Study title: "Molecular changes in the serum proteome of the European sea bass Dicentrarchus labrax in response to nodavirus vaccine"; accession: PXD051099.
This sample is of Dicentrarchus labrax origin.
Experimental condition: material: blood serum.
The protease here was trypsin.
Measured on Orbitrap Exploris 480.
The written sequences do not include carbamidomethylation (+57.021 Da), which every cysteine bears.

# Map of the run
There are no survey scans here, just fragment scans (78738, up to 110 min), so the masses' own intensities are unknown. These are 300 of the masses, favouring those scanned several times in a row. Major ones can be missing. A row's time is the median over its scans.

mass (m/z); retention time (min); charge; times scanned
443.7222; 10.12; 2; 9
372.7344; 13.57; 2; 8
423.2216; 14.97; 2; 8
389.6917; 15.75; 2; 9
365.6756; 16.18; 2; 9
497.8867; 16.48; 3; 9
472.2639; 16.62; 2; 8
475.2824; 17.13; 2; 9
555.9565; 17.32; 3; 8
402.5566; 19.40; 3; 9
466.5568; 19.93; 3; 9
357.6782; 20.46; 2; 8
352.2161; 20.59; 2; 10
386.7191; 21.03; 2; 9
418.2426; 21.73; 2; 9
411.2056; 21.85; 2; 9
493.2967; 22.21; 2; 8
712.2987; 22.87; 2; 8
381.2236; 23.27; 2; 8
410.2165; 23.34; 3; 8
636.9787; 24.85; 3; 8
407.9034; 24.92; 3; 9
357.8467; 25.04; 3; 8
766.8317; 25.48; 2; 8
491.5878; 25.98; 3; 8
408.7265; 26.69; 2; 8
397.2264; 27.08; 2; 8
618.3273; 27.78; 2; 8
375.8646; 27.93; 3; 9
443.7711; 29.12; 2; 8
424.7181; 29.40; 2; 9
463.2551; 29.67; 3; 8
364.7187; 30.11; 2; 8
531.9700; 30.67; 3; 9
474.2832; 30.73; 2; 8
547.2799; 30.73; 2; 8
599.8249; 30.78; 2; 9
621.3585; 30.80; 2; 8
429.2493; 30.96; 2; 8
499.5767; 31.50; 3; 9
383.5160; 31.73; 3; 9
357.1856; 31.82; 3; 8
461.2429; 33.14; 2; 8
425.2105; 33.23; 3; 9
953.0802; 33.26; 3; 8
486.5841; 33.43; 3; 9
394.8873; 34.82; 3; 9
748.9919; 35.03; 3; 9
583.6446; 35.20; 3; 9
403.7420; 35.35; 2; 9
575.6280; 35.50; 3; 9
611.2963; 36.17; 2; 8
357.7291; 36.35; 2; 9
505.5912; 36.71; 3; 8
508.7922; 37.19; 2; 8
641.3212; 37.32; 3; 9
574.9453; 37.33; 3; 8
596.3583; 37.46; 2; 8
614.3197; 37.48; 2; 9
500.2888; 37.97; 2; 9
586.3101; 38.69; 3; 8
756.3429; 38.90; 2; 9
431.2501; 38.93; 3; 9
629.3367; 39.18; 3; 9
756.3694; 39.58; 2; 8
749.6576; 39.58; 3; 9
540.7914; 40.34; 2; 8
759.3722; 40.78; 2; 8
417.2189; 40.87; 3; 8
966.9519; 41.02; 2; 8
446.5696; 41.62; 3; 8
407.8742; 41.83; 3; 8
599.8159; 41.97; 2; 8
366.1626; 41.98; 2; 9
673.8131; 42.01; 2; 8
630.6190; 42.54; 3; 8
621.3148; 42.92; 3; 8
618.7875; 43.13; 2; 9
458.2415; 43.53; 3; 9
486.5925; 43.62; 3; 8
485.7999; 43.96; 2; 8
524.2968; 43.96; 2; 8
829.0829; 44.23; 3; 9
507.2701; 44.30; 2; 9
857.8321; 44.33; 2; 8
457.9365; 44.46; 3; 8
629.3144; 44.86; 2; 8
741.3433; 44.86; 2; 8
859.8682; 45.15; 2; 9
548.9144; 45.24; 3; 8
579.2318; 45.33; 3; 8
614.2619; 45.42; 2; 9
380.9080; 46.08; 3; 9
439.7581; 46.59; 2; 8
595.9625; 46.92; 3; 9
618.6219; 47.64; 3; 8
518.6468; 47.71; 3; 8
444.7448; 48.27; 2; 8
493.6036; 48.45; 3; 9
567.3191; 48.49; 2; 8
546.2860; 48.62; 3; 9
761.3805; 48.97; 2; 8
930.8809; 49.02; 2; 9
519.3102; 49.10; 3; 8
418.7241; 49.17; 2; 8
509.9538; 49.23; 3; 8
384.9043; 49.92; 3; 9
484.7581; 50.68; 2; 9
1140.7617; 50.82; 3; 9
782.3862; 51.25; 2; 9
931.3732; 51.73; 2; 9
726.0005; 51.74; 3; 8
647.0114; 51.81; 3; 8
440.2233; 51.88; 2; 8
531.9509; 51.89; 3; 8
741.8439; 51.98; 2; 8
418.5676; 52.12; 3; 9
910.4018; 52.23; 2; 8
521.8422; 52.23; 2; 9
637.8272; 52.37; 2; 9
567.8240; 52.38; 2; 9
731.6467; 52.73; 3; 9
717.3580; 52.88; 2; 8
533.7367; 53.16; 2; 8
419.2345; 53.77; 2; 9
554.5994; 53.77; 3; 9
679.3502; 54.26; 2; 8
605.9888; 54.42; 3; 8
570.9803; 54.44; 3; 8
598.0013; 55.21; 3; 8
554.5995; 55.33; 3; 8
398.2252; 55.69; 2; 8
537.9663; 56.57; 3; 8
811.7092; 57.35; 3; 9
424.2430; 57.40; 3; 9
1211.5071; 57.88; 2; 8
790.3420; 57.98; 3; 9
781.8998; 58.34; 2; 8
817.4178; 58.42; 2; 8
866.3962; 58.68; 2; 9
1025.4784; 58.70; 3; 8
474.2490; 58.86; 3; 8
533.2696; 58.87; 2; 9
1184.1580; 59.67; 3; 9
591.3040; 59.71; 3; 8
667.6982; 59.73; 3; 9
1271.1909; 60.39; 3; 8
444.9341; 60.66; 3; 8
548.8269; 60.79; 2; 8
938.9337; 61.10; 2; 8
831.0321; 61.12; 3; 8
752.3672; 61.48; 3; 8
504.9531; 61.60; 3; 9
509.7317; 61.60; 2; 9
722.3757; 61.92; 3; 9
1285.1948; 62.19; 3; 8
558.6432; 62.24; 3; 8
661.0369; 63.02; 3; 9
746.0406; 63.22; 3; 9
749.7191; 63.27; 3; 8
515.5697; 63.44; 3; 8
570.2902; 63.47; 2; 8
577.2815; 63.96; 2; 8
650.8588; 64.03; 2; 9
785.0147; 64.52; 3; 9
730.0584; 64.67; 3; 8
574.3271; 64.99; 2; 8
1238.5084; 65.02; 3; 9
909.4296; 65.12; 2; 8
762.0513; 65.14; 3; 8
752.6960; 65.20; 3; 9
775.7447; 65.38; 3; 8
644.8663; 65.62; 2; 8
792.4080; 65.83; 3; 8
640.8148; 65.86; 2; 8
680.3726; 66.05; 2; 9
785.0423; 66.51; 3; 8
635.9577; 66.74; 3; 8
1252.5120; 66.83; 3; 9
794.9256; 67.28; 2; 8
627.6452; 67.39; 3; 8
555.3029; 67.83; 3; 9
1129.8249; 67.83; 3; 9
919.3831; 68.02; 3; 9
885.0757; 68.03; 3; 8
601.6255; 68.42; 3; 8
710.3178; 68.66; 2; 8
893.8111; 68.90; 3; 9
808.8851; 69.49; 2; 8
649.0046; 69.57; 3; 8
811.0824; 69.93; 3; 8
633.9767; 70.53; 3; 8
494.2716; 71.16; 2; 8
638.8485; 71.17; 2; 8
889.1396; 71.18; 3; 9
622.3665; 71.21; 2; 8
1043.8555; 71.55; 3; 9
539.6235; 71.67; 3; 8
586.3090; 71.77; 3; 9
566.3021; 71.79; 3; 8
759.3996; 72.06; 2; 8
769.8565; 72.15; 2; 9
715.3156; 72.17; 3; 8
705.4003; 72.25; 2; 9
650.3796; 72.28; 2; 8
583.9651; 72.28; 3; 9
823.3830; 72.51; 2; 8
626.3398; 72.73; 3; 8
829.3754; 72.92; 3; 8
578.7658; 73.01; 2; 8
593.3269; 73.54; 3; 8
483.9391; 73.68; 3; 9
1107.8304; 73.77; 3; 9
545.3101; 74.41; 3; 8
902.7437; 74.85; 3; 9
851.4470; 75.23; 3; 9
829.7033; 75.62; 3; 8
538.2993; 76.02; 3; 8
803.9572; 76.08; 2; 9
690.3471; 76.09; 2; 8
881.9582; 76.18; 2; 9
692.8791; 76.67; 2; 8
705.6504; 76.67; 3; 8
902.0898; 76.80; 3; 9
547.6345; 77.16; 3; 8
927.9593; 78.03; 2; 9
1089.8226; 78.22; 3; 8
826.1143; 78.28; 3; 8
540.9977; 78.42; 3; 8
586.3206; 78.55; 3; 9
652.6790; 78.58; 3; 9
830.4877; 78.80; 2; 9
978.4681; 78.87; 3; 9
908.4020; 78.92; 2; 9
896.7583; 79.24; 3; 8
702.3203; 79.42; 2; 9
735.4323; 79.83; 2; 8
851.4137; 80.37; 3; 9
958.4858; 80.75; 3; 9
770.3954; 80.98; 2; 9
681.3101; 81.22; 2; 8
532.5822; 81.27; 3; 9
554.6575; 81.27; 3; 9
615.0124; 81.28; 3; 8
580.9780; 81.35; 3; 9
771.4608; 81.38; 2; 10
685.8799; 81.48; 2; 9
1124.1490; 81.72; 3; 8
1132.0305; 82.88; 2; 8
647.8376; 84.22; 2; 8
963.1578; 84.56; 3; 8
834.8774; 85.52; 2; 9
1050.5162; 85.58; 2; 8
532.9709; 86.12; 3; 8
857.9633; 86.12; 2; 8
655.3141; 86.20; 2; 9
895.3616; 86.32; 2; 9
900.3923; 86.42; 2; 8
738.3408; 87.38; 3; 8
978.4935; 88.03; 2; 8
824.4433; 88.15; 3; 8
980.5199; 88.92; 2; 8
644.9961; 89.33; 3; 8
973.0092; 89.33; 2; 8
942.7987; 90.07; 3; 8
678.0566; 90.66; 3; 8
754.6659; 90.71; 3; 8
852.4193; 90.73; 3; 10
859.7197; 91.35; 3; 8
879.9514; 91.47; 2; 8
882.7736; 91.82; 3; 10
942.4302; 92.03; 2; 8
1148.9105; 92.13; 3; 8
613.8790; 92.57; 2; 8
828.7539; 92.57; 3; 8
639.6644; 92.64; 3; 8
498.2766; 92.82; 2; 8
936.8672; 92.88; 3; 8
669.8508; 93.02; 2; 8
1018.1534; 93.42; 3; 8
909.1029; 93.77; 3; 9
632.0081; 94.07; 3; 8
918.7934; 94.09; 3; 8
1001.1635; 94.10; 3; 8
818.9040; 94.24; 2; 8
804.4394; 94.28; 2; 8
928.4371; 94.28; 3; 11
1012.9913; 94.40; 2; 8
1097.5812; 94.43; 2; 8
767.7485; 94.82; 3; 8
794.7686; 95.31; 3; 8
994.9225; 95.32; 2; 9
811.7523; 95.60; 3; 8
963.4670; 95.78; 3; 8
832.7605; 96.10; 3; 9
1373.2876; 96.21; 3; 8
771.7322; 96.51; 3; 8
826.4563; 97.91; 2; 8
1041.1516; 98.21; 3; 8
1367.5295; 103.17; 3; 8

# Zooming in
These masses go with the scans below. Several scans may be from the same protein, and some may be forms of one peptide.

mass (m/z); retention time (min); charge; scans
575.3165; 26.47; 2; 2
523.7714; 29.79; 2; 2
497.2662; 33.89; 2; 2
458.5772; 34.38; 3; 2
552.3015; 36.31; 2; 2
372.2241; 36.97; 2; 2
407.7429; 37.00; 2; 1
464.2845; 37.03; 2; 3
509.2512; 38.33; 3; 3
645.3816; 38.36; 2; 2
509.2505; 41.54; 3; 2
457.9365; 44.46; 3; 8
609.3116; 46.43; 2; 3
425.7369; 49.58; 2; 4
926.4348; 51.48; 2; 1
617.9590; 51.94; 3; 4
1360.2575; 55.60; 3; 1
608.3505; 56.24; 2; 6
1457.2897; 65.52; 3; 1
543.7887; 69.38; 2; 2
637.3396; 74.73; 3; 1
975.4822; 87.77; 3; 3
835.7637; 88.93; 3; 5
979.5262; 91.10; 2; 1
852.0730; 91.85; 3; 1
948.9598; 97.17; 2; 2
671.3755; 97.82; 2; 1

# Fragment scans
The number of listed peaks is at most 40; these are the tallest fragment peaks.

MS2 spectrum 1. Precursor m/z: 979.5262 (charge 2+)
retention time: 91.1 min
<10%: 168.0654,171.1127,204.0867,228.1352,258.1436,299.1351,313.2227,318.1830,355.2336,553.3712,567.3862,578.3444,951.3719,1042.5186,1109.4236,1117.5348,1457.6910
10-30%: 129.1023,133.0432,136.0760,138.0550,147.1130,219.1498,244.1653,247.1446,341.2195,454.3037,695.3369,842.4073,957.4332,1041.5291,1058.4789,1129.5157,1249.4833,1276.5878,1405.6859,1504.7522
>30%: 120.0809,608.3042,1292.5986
Explained peaks: 133.0432: imm. C(cam), 171.1127: b2, 228.1352: b3, 313.2227: a4, 341.2195: b4, 355.2336: AGLI internal, 454.3037: b5, 553.3712: b6, 1292.5986: y11, 1405.6859: y12, 1504.7522: y13
First choice: VAGLIVLPTGCLEQ[Deamidated]TMVR
Match confidence: fair

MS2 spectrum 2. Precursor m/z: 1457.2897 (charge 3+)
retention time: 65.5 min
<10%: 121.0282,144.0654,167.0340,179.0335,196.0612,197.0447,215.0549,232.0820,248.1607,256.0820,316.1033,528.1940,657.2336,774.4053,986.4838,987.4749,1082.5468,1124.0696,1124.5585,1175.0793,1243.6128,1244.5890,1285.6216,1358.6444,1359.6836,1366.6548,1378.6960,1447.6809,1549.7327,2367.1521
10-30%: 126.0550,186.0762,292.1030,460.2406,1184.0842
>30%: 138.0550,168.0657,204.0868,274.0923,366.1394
Explained peaks: 138.0550: oxonium HexNAc fragment, 144.0654: oxonium HexNAc fragment, 168.0657: oxonium HexNAc-2H2O, 186.0762: oxonium HexNAc-H2O, 204.0868: oxonium HexNAc, 248.1607: y2, 274.0923: oxonium NeuAc-H2O, 292.1030: oxonium NeuAc, 366.1394: oxonium HexHexNAc, 460.2406: y4, 528.1940: oxonium Hex2HexNAc, 657.2336: oxonium HexHexNAcNeuAc, 774.4053: y7, 986.4838: y9, 1082.5468: y10-NH3, 1184.0842: Y1++, 1243.6128: y12, 1285.6216: Y2++, 1358.6444: y13, 1366.6548: Y3++, 1447.6809: Y4++, 2367.1521: Y1
First choice: TTKN[Glycan:HexNAc4Hex5NeuAc2]FTIDGSLPDNTVPDTK isolated at M+1
Match confidence: good

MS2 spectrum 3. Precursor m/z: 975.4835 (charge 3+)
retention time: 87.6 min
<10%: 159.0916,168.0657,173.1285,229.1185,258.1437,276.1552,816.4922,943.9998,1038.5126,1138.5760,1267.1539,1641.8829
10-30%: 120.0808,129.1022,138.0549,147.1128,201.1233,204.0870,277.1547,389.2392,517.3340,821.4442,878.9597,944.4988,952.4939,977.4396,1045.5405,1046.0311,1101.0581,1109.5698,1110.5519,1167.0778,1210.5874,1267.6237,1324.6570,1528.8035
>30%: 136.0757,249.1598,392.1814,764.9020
Explained peaks: 120.0808: imm. F, 129.1022: y1-H2O, 136.0757: imm. Y, 147.1128: y1, 159.0916: imm. W, 173.1285: LS-CO internal, 201.1233: LS internal, 229.1185: LD internal, 249.1598: a2, 258.1437: y2-H2O, 276.1552: y2, 277.1547: b2, 389.2392: y3, 392.1814: b3, 517.3340: y4, 764.9020: y14++, 816.4922: y7, 821.4442: y15++, 878.9597: y16++, 952.4939: y17++, 1045.5405: y18++, 1101.0581: y19-NH3++, 1109.5698: y19++, 1167.0778: y20++, 1210.5874: y21++, 1324.6570: y23++, 1528.8035: y14, 1641.8829: y15
First choice: YLDLSDQWFDLPAGTRDDALDKIEK
Match confidence: firm

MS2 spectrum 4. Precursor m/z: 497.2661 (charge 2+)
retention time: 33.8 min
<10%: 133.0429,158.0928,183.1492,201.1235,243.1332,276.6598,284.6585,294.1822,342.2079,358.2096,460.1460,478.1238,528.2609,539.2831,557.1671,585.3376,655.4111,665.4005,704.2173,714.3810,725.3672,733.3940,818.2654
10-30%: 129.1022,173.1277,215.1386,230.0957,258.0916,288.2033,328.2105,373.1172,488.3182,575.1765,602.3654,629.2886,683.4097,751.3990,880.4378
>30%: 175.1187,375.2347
Explained peaks: 129.1022: y1-H2O, 215.1386: a2, 243.1332: b2, 294.1822: y2, 733.3940: y6-H2O, 751.3990: y6, 880.4378: y7
First choice: IEETQVFK
Match confidence: good

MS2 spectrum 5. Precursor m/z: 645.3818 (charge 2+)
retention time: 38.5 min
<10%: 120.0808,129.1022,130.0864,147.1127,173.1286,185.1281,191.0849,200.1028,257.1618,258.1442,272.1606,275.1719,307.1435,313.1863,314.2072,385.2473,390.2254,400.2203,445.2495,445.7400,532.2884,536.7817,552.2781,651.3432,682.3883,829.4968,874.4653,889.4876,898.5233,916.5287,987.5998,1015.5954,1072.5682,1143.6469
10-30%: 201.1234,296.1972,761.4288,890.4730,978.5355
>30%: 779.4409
Explained peaks: 129.1022: y1-H2O, 130.0864: y1-NH3, 147.1127: y1, 257.1618: y2-H2O, 258.1442: y2-NH3, 275.1719: y2, 829.4968: b7, 898.5233: b8-H2O, 916.5287: b8, 987.5998: a9, 1015.5954: b9, 1143.6469: b10
First choice: RPVSYLLSVQK
Match confidence: good
Probably mixed in: LSLAQPPSLHTK, charge 2, m/z 646.37; its peaks: 201.1234: b2, 314.2072: b3, 385.2473: b4, 682.3883: y6, 779.4409: y7, 978.5355: y9

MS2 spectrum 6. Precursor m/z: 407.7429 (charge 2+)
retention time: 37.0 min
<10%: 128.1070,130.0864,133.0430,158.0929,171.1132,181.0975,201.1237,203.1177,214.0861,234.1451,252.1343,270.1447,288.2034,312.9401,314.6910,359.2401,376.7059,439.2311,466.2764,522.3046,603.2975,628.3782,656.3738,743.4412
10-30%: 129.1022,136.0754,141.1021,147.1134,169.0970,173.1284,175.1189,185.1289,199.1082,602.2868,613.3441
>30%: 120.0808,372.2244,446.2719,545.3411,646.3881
Explained peaks: 141.1021: a2, 158.0929: y1-NH3, 169.0970: b2, 171.1132: PT-CO internal, 173.1284: TV-CO internal, 175.1189: y1, 181.0975: PT-H2O internal, 185.1289: AL internal, 199.1082: PT internal, 201.1237: TV internal, 252.1343: b3-H2O, 270.1447: b3, 288.2034: y2, 314.6910: y6-H2O++, 359.2401: y3, 372.2244: y7++, 446.2719: y4, 545.3411: y5, 628.3782: y6-H2O, 646.3881: y6, 743.4412: y7
First choice: APTVSALR
Match confidence: firm

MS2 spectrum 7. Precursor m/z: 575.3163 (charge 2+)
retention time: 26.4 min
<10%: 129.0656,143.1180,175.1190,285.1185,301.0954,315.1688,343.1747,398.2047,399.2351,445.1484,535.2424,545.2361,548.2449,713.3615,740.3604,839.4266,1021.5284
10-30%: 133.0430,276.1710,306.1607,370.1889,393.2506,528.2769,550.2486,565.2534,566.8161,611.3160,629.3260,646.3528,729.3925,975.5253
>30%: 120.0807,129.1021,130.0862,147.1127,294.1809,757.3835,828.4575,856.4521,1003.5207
Explained peaks: 120.0807: imm. F, 129.1021: y1-H2O, 130.0862: y1-NH3, 147.1127: y1, 276.1710: y2-H2O, 294.1809: y2, 306.1607: b5-H2O++, 315.1688: b5++, 370.1889: b6-H2O++, 393.2506: y3, 399.2351: b3, 528.2769: b4, 611.3160: b5-H2O, 629.3260: b5, 729.3925: a6, 740.3604: b6-NH3, 757.3835: b6, 828.4575: a7, 839.4266: b7-NH3, 856.4521: b7, 975.5253: a8, 1003.5207: b8
First choice: RIEETQVFK
Match confidence: firm

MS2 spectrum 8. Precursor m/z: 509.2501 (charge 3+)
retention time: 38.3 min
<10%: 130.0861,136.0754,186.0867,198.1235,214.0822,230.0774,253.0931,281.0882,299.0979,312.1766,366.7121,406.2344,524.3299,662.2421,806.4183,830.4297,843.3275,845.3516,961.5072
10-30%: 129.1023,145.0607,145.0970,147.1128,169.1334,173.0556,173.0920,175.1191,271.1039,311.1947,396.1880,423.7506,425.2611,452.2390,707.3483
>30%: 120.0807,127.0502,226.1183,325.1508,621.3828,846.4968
Explained peaks: 120.0807: imm. F, 145.0607: a2, 173.0556: b2, 175.1191: y1, 198.1235: PQ-CO internal, 226.1183: PQ internal, 230.0774: b3, 299.0979: b4-H2O, 311.1947: y5++, 312.1766: y2, 366.7121: y6-NH3++, 423.7506: y7++, 425.2611: y3, 524.3299: y4, 621.3828: y5, 662.2421: b7-H2O, 846.4968: y7
First choice: GDGSFTDPQPVLHR
Match confidence: firm

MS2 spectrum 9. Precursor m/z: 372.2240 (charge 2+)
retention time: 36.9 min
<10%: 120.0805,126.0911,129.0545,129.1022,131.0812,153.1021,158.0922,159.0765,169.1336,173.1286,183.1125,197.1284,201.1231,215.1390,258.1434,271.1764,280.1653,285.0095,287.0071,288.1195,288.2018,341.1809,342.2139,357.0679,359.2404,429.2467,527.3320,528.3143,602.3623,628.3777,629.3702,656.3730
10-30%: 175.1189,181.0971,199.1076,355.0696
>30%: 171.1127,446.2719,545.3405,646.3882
Against scan 6, the neutral mass is about 71.04 Da lighter. Recurring here: that scan's y1, y2, y3, y4, y5 and y6. Shifted by that mass: that scan's b3 to 199.1076 (b2 here).
Explained peaks: 131.0812: SA-CO internal, 158.0922: y1-NH3, 159.0765: SA internal, 171.1127: a2, 173.1286: TV-CO internal, 175.1189: y1, 181.0971: b2-H2O, 183.1125: TV-H2O internal, 199.1076: b2, 201.1231: TV internal, 258.1434: VSA internal, 271.1764: y2-NH3, 280.1653: b3-H2O, 288.2018: y2, 342.2139: y3-NH3, 359.2404: y3, 429.2467: y4-NH3, 446.2719: y4, 527.3320: y5-H2O, 528.3143: y5-NH3, 545.3405: y5, 628.3777: y6-H2O, 646.3882: y6
First choice: PTVSALR
Match confidence: firm

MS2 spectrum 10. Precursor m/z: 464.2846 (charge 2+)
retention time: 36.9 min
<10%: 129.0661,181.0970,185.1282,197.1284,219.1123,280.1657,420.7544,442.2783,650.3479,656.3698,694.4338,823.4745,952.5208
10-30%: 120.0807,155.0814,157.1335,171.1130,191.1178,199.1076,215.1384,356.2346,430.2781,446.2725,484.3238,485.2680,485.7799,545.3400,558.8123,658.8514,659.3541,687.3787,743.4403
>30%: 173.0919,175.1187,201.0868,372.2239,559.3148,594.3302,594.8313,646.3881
Against scan 6, the neutral mass is about 113.08 Da heavier. Shared peaks include that scan's y1, y4, y5, y6, y7 and y7++.
Explained peaks: 157.1335: a2, 175.1187: y1, 185.1282: b2, 372.2239: y7++, 446.2725: y4, 545.3400: y5, 646.3881: y6, 743.4403: y7
First choice: LAPTVSALR
Match confidence: firm

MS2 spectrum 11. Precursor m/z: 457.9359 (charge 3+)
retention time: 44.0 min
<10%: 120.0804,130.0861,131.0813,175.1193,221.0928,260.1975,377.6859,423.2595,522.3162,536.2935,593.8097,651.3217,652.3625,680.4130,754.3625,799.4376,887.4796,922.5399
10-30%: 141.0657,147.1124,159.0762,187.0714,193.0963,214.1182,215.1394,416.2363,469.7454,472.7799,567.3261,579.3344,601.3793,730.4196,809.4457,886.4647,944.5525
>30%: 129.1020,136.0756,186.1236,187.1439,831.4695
Explained peaks: 175.1193: y1, 186.1236: NV-CO internal, 187.1439: a2, 214.1182: NV internal, 215.1394: b2, 416.2363: y7++, 472.7799: y8++, 522.3162: y9++, 579.3344: y10++, 601.3793: y5, 730.4196: y6, 831.4695: y7, 944.5525: y8
First choice: TLNVLTEGLQKR
Match confidence: firm
Probably mixed in: ADDGKSFTQYLK, charge 3, m/z 458.23; its peaks: 147.1124: y1, 187.0714: b2, 260.1975: y2, 423.2595: y3, 652.3625: y5, 799.4376: y6, 886.4647: y7

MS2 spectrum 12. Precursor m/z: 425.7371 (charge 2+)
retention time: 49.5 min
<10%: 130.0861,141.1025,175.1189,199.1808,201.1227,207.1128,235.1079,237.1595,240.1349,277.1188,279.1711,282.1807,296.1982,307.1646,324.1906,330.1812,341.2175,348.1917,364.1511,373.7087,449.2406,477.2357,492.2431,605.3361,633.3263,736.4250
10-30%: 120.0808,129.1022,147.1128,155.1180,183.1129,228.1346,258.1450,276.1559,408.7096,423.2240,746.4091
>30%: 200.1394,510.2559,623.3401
Explained peaks: 120.0808: imm. F, 129.1022: y1-H2O, 130.0861: y1-NH3, 147.1128: y1, 183.1129: LS-H2O internal, 200.1394: a2, 201.1227: LS internal, 207.1128: SF-CO internal, 228.1346: b2, 235.1079: SF internal, 258.1450: y2-H2O, 276.1559: y2, 277.1188: FE internal, 324.1906: b3-NH3, 330.1812: LSF-H2O internal, 341.2175: b3, 348.1917: LSF internal, 364.1511: SFE internal, 423.2240: y3, 477.2357: LSFE internal, 492.2431: y4-H2O, 510.2559: y4, 623.3401: y5, 736.4250: y6
First choice: NLLSFEK
Match confidence: good

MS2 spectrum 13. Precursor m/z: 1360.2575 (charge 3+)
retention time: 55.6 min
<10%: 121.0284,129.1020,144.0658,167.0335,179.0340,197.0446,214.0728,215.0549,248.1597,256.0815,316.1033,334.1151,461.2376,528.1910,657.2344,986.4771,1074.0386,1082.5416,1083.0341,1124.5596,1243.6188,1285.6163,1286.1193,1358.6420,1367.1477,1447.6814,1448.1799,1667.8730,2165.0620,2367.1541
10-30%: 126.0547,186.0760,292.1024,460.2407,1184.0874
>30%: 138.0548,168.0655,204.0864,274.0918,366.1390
Explained peaks: 129.1020: y1-H2O, 138.0548: oxonium HexNAc fragment, 144.0658: oxonium HexNAc fragment, 168.0655: oxonium HexNAc-2H2O, 186.0760: oxonium HexNAc-H2O, 204.0864: oxonium HexNAc, 248.1597: y2, 274.0918: oxonium NeuAc-H2O, 292.1024: oxonium NeuAc, 366.1390: oxonium HexHexNAc, 460.2407: y4, 461.2376: b8++, 528.1910: oxonium Hex2HexNAc, 657.2344: oxonium HexHexNAcNeuAc, 986.4771: y9, 1082.5416: y10-NH3, 1184.0874: Y1++, 1243.6188: y12, 1285.6163: Y2++, 1286.1193: Y2++ 13C, 1358.6420: y13, 1447.6814: Y4++, 1448.1799: Y4++ 13C, 2367.1541: Y1
First choice: TTKN[Glycan:HexNAc4Hex5NeuAc1]FTIDGSLPDNTVPDTK isolated at M+1
Match confidence: good

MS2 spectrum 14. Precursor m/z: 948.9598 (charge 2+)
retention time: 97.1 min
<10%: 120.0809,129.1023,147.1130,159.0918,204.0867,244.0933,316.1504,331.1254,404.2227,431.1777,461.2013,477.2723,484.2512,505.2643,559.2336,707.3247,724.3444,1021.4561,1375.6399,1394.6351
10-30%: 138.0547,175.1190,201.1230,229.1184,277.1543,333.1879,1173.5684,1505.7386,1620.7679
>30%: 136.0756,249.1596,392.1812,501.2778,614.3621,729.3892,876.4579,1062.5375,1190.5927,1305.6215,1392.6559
Compared with scan 3, the neutral mass is about 1027.52 Da lighter. The peaks in common include scan 3's b2 and b3. Moved by the same mass: that scan's y14 to 501.2778 (y5 here), y15 to 614.3621 (y6 here).
Explained peaks: 120.0809: imm. F, 136.0756: imm. Y, 159.0918: imm. W, 175.1190: y1, 201.1230: LS internal, 229.1184: LD internal, 244.0933: DQ internal, 249.1596: a2, 277.1543: b2, 316.1504: DLS internal, 331.1254: SDQ internal, 333.1879: y3, 392.1812: b3, 404.2227: y4, 431.1777: DLSD internal, 477.2723: a4, 484.2512: y5-NH3, 501.2778: y5, 505.2643: b4, 614.3621: y6, 707.3247: b6, 729.3892: y7, 876.4579: y8, 1021.4561: b8, 1062.5375: y9, 1173.5684: y10-NH3, 1190.5927: y10, 1305.6215: y11, 1375.6399: y12-NH3, 1392.6559: y12, 1505.7386: y13, 1620.7679: y14
First choice: YLDLSDQWFDLPAGTR
Match confidence: firm

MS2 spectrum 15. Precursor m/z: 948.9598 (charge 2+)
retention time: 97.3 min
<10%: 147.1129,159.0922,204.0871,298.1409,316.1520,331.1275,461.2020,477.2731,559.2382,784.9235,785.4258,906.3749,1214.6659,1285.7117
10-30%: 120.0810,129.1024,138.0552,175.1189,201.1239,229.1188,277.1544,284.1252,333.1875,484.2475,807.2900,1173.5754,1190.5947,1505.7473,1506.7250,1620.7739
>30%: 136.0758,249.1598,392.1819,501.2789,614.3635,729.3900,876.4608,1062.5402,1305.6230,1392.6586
Same precursor as scan 14 and at about the same time. The peaks in common include that scan's y7, y8, y9, y10, y11, y12, y13 and y14.
Explained peaks: 120.0810: imm. F, 136.0758: imm. Y, 159.0922: imm. W, 175.1189: y1, 201.1239: LS internal, 229.1188: LD internal, 249.1598: a2, 277.1544: b2, 298.1409: DLS-H2O internal, 316.1520: DLS internal, 331.1275: SDQ internal, 333.1875: y3, 392.1819: b3, 484.2475: y5-NH3, 501.2789: y5, 614.3635: y6, 729.3900: y7, 876.4608: y8, 1062.5402: y9, 1173.5754: y10-NH3, 1190.5947: y10, 1305.6230: y11, 1392.6586: y12, 1505.7473: y13, 1620.7739: y14
First choice: YLDLSDQWFDLPAGTR
Match confidence: firm

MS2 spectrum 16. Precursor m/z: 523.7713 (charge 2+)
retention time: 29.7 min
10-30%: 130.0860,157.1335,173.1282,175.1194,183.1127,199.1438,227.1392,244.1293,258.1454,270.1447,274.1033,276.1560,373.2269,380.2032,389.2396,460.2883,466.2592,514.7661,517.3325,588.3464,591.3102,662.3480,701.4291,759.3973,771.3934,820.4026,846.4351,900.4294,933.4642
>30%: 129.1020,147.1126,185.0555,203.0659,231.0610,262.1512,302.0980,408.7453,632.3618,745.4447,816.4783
Relative to scan 3, this peptide measures about 1877.90 Da lighter. Recurring here: scan 3's y1, y2, y3, y4 and y7.
Explained peaks: 129.1020: y1-H2O, 130.0860: y1-NH3, 147.1126: y1, 203.0659: a2, 231.0610: b2, 244.1293: DK internal, 258.1454: y2-H2O, 274.1033: a3, 276.1560: y2, 302.0980: b3, 373.2269: y6++, 389.2396: y3, 408.7453: y7++, 466.2592: y8++, 514.7661: prec-H2O++, 517.3325: y4, 632.3618: y5, 745.4447: y6, 771.3934: b7, 816.4783: y7, 900.4294: b8
First choice: DDALDKIEK
Match confidence: firm

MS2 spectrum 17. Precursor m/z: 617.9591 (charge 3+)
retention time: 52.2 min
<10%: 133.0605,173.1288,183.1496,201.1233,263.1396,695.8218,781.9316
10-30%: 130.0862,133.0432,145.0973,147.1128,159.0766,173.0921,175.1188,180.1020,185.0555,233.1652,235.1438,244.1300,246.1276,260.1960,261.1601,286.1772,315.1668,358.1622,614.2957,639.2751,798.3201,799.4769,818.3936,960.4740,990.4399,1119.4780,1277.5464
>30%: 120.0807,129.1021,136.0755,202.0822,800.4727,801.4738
Explained peaks: 120.0807: imm. F, 175.1188: y1, 185.0555: b2-NH3, 202.0822: b2, 315.1668: b3, 614.2957: y6, 639.2751: y13++, 695.8218: y14++, 818.3936: y8, 990.4399: y10, 1119.4780: y11, 1277.5464: y13
First choice: SNIFISAEGDGFGSSHAR
Match confidence: firm

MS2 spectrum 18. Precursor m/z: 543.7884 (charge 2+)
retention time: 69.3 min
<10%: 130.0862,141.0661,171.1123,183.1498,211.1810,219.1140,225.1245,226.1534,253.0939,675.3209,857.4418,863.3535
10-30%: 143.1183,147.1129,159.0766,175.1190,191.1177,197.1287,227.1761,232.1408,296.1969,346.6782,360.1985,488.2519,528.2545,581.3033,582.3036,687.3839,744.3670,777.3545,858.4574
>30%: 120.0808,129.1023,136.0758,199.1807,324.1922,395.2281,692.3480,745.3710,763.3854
Explained peaks: 120.0808: imm. F, 143.1183: VA-CO internal, 171.1123: VA internal, 175.1190: y1, 191.1177: AF-CO internal, 197.1287: a2, 219.1140: AF internal, 225.1245: b2, 232.1408: y2, 296.1969: a3, 324.1922: b3, 346.6782: y6++, 360.1985: y3, 395.2281: b4, 528.2545: y5-NH3, 581.3033: b6-H2O, 675.3209: y6-NH3, 692.3480: y6, 763.3854: y7
First choice: [Gln->pyro-Glu]-QIVAFGQQGR
Match confidence: firm

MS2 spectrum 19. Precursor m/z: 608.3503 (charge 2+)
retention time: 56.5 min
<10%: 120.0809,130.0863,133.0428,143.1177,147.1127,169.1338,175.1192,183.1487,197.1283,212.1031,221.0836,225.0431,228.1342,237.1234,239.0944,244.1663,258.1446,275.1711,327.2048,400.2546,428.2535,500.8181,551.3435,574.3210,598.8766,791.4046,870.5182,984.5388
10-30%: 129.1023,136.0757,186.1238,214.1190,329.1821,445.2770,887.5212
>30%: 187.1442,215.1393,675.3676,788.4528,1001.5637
Relative to scan 11, the neutral mass is about 156.10 Da lighter. The peaks in common include scan 11's b2. Moved by the same mass: that scan's y5 to 445.2770 (y4 here), y6 to 574.3210 (y5 here), y7 to 675.3676 (y6 here), y8 to 788.4528 (y7 here).
Explained peaks: 129.1023: y1-H2O, 130.0863: y1-NH3, 147.1127: y1, 186.1238: NV-CO internal, 187.1442: a2, 197.1283: b2-H2O, 214.1190: NV internal, 215.1393: b2, 228.1342: LN internal, 258.1446: y2-NH3, 275.1711: y2, 327.2048: LNV internal, 329.1821: b3, 400.2546: a4, 428.2535: b4, 445.2770: y4, 574.3210: y5, 675.3676: y6, 788.4528: y7, 887.5212: y8, 984.5388: y9-NH3, 1001.5637: y9
First choice: TLNVLTEGLQK
Match confidence: firm

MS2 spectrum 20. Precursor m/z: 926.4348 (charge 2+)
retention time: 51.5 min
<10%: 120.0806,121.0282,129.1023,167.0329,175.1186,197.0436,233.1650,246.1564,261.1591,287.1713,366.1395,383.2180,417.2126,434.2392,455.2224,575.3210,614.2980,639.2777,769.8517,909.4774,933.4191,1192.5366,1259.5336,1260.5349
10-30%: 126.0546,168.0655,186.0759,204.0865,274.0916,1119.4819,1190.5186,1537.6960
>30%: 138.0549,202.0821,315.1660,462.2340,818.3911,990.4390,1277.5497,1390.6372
The same neutral mass as scan 17, in a different charge state. Recurring here: scan 17's b3, y1, y6, y8, y10, y11, y13 and y13++.
Explained peaks: 120.0806: imm. F, 175.1186: y1, 202.0821: b2, 233.1650: IF-CO internal, 246.1564: y2, 261.1591: IF internal, 287.1713: a3, 315.1660: b3, 383.2180: y3, 434.2392: a4, 462.2340: b4, 575.3210: b5, 614.2980: y6, 639.2777: y13++, 818.3911: y8, 933.4191: y9, 990.4390: y10, 1119.4819: y11, 1190.5186: y12, 1259.5336: y13-H2O, 1260.5349: y13-NH3, 1277.5497: y13, 1390.6372: y14, 1537.6960: y15
First choice: SNIFISAEGDGFGSSHAR
Match confidence: firm

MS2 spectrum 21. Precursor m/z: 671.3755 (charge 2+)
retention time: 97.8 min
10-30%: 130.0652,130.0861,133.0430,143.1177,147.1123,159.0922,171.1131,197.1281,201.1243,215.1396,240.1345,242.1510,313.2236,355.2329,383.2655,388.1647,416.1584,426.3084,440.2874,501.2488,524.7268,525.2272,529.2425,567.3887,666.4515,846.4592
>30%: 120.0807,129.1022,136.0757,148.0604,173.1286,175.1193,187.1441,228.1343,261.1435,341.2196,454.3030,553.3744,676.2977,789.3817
Explained peaks: 133.0430: imm. C(cam), 143.1177: a2, 148.0604: y1, 171.1131: b2, 228.1343: b3, 242.1510: AGL internal, 261.1435: y2, 313.2236: a4, 341.2196: b4, 355.2329: AGLI internal, 383.2655: GLIV internal, 416.1584: PTGC internal, 426.3084: a5, 454.3030: b5, 529.2425: PTGCL internal, 553.3744: b6, 666.4515: b7, 676.2977: y6, 789.3817: y7
First choice: VAGLIVLPTGCLE
Match confidence: firm

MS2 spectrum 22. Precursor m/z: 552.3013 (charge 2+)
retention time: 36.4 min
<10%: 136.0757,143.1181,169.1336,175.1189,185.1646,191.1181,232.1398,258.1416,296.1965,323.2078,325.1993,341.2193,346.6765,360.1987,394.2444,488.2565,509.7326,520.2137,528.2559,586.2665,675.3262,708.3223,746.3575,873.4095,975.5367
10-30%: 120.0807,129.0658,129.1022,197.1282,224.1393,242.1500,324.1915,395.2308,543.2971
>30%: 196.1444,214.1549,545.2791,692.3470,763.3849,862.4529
Relative to scan 18, this peptide measures about 17.03 Da heavier. Shared peaks include scan 18's y1, y2, y3, y6, y6++ and y7. Shifted by that mass: scan 18's b2 to 242.1500, b3 to 341.2193.
Explained peaks: 120.0807: imm. F, 175.1189: y1, 214.1549: a2, 224.1393: b2-H2O, 232.1398: y2, 242.1500: b2, 323.2078: b3-H2O, 324.1915: b3-NH3, 341.2193: b3, 346.6765: y6++, 360.1987: y3, 394.2444: b4-H2O, 395.2308: b4-NH3, 488.2565: y4, 528.2559: y5-NH3, 543.2971: prec-H2O++, 545.2791: y5, 675.3262: y6-NH3, 692.3470: y6, 746.3575: y7-NH3, 763.3849: y7, 862.4529: y8, 975.5367: y9
First choice: QIVAFGQQGR
Match confidence: firm

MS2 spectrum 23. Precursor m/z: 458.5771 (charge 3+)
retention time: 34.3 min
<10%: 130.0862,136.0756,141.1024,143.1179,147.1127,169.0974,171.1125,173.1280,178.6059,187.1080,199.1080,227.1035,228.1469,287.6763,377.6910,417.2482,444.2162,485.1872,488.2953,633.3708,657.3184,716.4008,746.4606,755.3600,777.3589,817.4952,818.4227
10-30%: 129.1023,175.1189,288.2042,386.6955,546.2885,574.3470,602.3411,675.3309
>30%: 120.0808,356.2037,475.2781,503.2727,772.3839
Explained peaks: 120.0808: imm. F, 175.1189: y1, 178.6059: b3++, 199.1080: PE-CO internal, 227.1035: PE internal, 228.1469: b2, 288.2042: y2, 356.2037: b3, 377.6910: y6-H2O++, 386.6955: y6++, 417.2482: y3, 475.2781: a4, 485.1872: PEEE internal, 503.2727: b4, 546.2885: y4, 574.3470: a5, 602.3411: b5, 657.3184: y5-H2O, 675.3309: y5, 755.3600: y6-NH3, 772.3839: y6
First choice: RAQFVPEEEIR
Match confidence: firm

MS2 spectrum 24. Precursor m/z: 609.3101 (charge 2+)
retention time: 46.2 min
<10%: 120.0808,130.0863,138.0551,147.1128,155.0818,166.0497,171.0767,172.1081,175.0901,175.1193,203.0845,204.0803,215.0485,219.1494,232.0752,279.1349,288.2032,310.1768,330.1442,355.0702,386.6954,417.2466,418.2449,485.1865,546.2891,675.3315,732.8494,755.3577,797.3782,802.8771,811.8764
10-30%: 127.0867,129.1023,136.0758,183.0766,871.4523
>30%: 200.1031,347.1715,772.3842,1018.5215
Against scan 23, the neutral mass is about 156.10 Da lighter. Shared peaks include scan 23's y1, y2, y3, y4, y5, y6 and y6++. Moved by the same mass: scan 23's b3 to 200.1031 (b2 here), b4 to 347.1715 (b3 here).
Explained peaks: 120.0808: imm. F, 172.1081: a2, 175.1193: y1, 183.0766: b2-NH3, 200.1031: b2, 288.2032: y2, 330.1442: b3-NH3, 347.1715: b3, 386.6954: y6++, 417.2466: y3, 485.1865: PEEE internal, 546.2891: y4, 675.3315: y5, 755.3577: y6-NH3, 772.3842: y6, 871.4523: y7, 1018.5215: y8
First choice: AQFVPEEEIR
Match confidence: firm

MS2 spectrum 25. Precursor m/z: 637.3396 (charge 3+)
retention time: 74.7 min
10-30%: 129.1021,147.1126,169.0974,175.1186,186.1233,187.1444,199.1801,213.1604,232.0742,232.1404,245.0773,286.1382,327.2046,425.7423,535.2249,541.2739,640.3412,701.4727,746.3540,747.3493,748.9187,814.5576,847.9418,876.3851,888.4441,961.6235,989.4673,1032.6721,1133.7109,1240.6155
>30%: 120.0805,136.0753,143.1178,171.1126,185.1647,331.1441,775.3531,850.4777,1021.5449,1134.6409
Explained peaks: 120.0805: imm. F, 143.1178: a2, 171.1126: b2, 175.1186: y1, 286.1382: b3, 701.4727: y6, 814.5576: y7, 961.6235: y8, 1032.6721: y9, 1133.7109: y10
First choice: GIDEGASM[Oxidation]TAFITLALKR
Match confidence: good

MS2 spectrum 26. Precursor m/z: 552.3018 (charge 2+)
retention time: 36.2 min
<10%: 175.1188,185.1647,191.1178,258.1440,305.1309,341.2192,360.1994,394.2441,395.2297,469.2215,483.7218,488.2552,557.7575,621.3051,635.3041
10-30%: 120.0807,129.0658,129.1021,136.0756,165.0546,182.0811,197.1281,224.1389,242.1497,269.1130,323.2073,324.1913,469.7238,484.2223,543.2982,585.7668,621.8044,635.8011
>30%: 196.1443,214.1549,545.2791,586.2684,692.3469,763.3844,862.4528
Same precursor as scan 22 and at about the same time. The peaks in common include scan 22's b3, y1, y3, y4, y5, y6, y7 and y8.
Explained peaks: 120.0807: imm. F, 175.1188: y1, 214.1549: a2, 224.1389: b2-H2O, 242.1497: b2, 323.2073: b3-H2O, 324.1913: b3-NH3, 341.2192: b3, 360.1994: y3, 394.2441: b4-H2O, 395.2297: b4-NH3, 488.2552: y4, 543.2982: prec-H2O++, 545.2791: y5, 692.3469: y6, 763.3844: y7, 862.4528: y8
First choice: QIVAFGQQGR
Match confidence: firm

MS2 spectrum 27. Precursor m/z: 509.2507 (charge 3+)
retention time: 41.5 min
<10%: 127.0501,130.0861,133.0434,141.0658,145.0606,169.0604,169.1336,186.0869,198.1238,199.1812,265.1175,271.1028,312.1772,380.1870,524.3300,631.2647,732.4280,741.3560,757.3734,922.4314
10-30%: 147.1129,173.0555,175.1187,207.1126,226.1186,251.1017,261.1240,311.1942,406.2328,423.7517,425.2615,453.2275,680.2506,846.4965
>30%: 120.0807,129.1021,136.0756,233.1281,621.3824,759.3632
Same precursor as scan 8, but 3 min later. Recurring here: scan 8's y1, y2, y3, y4, y5, y5++, y7 and y7++.
Explained peaks: 120.0807: imm. F, 145.0606: a2, 173.0555: b2, 175.1187: y1, 198.1238: PQ-CO internal, 226.1186: PQ internal, 311.1942: y5++, 312.1772: y2, 423.7517: y7++, 425.2615: y3, 524.3300: y4, 621.3824: y5, 680.2506: b7, 846.4965: y7
First choice: GDGSFTDPQPVLHR
Match confidence: firm

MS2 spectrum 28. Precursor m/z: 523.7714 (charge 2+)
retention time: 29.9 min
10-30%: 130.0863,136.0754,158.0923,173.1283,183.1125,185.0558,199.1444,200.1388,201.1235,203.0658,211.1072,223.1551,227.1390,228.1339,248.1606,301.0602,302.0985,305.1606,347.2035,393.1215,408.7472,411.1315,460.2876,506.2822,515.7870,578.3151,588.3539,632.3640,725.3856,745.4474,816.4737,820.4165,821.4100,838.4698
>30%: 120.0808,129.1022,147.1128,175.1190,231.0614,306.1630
Same precursor as scan 16 and at about the same time. Recurring here: scan 16's b2, b3, y1, y5, y6 and y7++.
Explained peaks: 129.1022: y1-H2O, 130.0863: y1-NH3, 147.1128: y1, 203.0658: a2, 231.0614: b2, 302.0985: b3, 408.7472: y7++, 632.3640: y5, 745.4474: y6
First choice: DDALDKIEK
Match confidence: firm

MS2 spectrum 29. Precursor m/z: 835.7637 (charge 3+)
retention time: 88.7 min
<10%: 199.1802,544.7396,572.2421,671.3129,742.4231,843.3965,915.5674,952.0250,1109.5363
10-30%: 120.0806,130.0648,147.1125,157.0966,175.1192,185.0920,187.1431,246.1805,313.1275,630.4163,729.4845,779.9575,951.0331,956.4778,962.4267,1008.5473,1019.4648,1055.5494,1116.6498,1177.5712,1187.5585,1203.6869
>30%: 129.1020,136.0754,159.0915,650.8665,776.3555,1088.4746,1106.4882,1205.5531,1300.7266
Explained peaks: 129.1020: y1-H2O, 136.0754: imm. Y, 147.1125: y1, 157.0966: PS-CO internal, 159.0915: imm. W, 185.0920: PS internal, 246.1805: y2, 544.7396: b11-H2O++, 572.2421: PSSNW internal, 630.4163: y6, 650.8665: y12++, 671.3129: PSSNWV internal, 729.4845: y7, 776.3555: b8, 915.5674: y8, 962.4267: b9, 1019.4648: b10, 1088.4746: b11-H2O, 1106.4882: b11, 1116.6498: y10, 1187.5585: b12-H2O, 1203.6869: y11, 1205.5531: b12, 1300.7266: y12
First choice: KPDGSYGAWGSVPSSNWVTALVVK
Match confidence: firm

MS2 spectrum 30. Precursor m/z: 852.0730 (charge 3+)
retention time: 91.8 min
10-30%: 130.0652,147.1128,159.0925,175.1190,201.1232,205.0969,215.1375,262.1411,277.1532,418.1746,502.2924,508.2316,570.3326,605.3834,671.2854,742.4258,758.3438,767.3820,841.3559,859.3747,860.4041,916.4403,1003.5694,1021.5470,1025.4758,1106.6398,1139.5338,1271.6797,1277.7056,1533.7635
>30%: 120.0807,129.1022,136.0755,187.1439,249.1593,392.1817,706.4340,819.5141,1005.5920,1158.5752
Relative to scan 3, the neutral mass is about 370.23 Da lighter. Recurring here: scan 3's b2, b3 and y1. Shifted by that mass, divided by the ion's charge: scan 3's y14 to 1158.5752 (y11 here), y15 to 1271.6797 (y12 here), y17++ to 767.3820 (y14++ here), y21++ to 1025.4758 (y18++ here), y23++ to 1139.5338 (y20++ here).
Explained peaks: 120.0807: imm. F, 129.1022: y1-H2O, 136.0755: imm. Y, 147.1128: y1, 159.0925: imm. W, 201.1232: LS internal, 249.1593: a2, 262.1411: y2, 277.1532: b2, 392.1817: b3, 767.3820: y14++, 860.4041: y15++, 916.4403: y8-NH3, 1025.4758: y18++, 1139.5338: y20++, 1158.5752: y11, 1271.6797: y12, 1533.7635: y14
First choice: YLDLSDQWFDLPAGTRDDALDK
Match confidence: good
Probably mixed in: HQNGAYSTFGSGAGNTWLTAFVLR, charge 3, m/z 852.42; its peaks: 175.1190: y1, 671.2854: b6, 819.5141: y7, 859.3747: b8, 1005.5920: y8, 1106.6398: y9, 1277.7056: y11

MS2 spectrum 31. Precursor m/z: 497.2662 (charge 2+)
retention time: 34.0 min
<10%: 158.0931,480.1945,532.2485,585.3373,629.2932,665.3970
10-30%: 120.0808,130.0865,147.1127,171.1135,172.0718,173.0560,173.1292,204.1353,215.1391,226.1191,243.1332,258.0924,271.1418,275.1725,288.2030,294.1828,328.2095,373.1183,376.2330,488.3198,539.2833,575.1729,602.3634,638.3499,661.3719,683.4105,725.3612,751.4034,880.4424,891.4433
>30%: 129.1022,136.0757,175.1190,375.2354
Same precursor as scan 4 and at about the same time. The peaks in common include scan 4's b2, y2, y6 and y7.
Explained peaks: 120.0808: imm. F, 129.1022: y1-H2O, 130.0865: y1-NH3, 147.1127: y1, 215.1391: a2, 243.1332: b2, 294.1828: y2, 751.4034: y6, 880.4424: y7
First choice: IEETQVFK
Match confidence: good

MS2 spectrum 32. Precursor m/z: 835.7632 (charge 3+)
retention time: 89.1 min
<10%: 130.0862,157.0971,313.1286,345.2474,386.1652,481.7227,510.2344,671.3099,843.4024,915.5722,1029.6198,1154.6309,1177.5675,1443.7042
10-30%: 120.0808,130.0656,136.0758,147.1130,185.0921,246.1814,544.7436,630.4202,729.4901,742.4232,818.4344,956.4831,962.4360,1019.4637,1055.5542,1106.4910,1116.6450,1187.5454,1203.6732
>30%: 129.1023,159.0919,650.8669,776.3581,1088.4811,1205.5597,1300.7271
Same precursor as scan 29 and at about the same time. Shared peaks include that scan's y2, y6, y7, y8, y10, y11, y12 and y12++.
Explained peaks: 129.1023: y1-H2O, 130.0862: y1-NH3, 136.0758: imm. Y, 147.1130: y1, 157.0971: PS-CO internal, 159.0919: imm. W, 185.0921: PS internal, 246.1814: y2, 345.2474: y3, 386.1652: PSSN internal, 481.7227: b9++, 510.2344: b10++, 544.7436: b11-H2O++, 630.4202: y6, 650.8669: y12++, 729.4901: y7, 776.3581: b8, 915.5722: y8, 962.4360: b9, 1019.4637: b10, 1029.6198: y9, 1088.4811: b11-H2O, 1106.4910: b11, 1116.6450: y10, 1177.5675: a12, 1187.5454: b12-H2O, 1203.6732: y11, 1205.5597: b12, 1300.7271: y12
First choice: KPDGSYGAWGSVPSSNWVTALVVK
Match confidence: firm

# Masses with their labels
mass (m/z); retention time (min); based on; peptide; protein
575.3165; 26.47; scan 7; RIEETQVFK; Complement C4B (Chido/Rodgers blood group) (A0A8C4ES51)
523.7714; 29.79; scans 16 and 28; DDALDKIEK; Complement C4B (Chido/Rodgers blood group) (A0A8C4ES51)
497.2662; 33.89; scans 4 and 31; IEETQVFK; Complement C4B (Chido/Rodgers blood group) (A0A8C4ES51)
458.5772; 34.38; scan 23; RAQFVPEEEIR; Complement C4B (Chido/Rodgers blood group) (A0A8C4ES51)
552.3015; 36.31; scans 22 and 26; QIVAFGQQGR; Complement C4B (Chido/Rodgers blood group) (A0A8C4ES51)
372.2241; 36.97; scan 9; PTVSALR; Complement C4B (Chido/Rodgers blood group) (A0A8C4ES51)
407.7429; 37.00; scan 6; APTVSALR; Complement C4B (Chido/Rodgers blood group) (A0A8C4ES51)
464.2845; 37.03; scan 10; LAPTVSALR; Complement C4B (Chido/Rodgers blood group) (A0A8C4ES51)
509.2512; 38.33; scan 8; GDGSFTDPQPVLHR; Complement C4B (Chido/Rodgers blood group) (A0A8C4ES51)
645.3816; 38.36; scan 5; RPVSYLLSVQK; Complement C4B (Chido/Rodgers blood group) (A0A8C4ES51)
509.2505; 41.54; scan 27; GDGSFTDPQPVLHR; Complement C4B (Chido/Rodgers blood group) (A0A8C4ES51)
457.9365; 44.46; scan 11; TLNVLTEGLQKR; Complement C4B (Chido/Rodgers blood group) (A0A8C4ES51)
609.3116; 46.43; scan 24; AQFVPEEEIR; Complement C4B (Chido/Rodgers blood group) (A0A8C4ES51)
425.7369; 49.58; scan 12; NLLSFEK; Complement C4B (Chido/Rodgers blood group) (A0A8C4ES51)
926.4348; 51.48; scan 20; SNIFISAEGDGFGSSHAR; Complement C4B (Chido/Rodgers blood group) (A0A8C4ES51)
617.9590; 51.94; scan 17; SNIFISAEGDGFGSSHAR; Complement C4B (Chido/Rodgers blood group) (A0A8C4ES51)
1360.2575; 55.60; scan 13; TTKN[Glycan:HexNAc4Hex5NeuAc1]FTIDGSLPDNTVPDTK isolated at M+1; Complement C4B (Chido/Rodgers blood group) (A0A8C4ES51)
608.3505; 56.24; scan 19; TLNVLTEGLQK; Complement C4B (Chido/Rodgers blood group) (A0A8C4ES51)
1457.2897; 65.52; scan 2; TTKN[Glycan:HexNAc4Hex5NeuAc2]FTIDGSLPDNTVPDTK isolated at M+1; Complement C4B (Chido/Rodgers blood group) (A0A8C4ES51)
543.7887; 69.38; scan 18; [Gln->pyro-Glu]-QIVAFGQQGR; Complement C4B (Chido/Rodgers blood group) (A0A8C4ES51)
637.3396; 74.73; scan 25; GIDEGASM[Oxidation]TAFITLALKR; Complement C4B (Chido/Rodgers blood group) (A0A8C4ES51)
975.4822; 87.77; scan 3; YLDLSDQWFDLPAGTRDDALDKIEK; Complement C4B (Chido/Rodgers blood group) (A0A8C4ES51)
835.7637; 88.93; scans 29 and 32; KPDGSYGAWGSVPSSNWVTALVVK; Complement C4B (Chido/Rodgers blood group) (A0A8C4ES51)
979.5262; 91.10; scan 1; VAGLIVLPTGCLEQ[Deamidated]TMVR (uncertain); Complement C4B (Chido/Rodgers blood group) (A0A8C4ES51), if the peptide is right
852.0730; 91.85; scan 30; YLDLSDQWFDLPAGTRDDALDK; Complement C4B (Chido/Rodgers blood group) (A0A8C4ES51)
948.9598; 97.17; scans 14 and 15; YLDLSDQWFDLPAGTR; Complement C4B (Chido/Rodgers blood group) (A0A8C4ES51)
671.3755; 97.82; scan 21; VAGLIVLPTGCLE; Complement C4B (Chido/Rodgers blood group) (A0A8C4ES51)

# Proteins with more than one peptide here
- Scans 2, 3, 4, 5, 6, 7, 8, 9, 10, 11, 12, 13, 14, 15, 16, 17, 18, 19, 20, 21, 22, 23, 24, 25, 26, 27, 28, 29, 30, 31 and 32: 22 peptides of Complement C4B (Chido/Rodgers blood group) (LOC127366977, A0A8C4ES51). These scans cover residues 916-935, 940-997, 1003-1036, 1046-1069, 1078-1123 and 1128-1145 of its 1708 residues. Scan 1 may belong here too.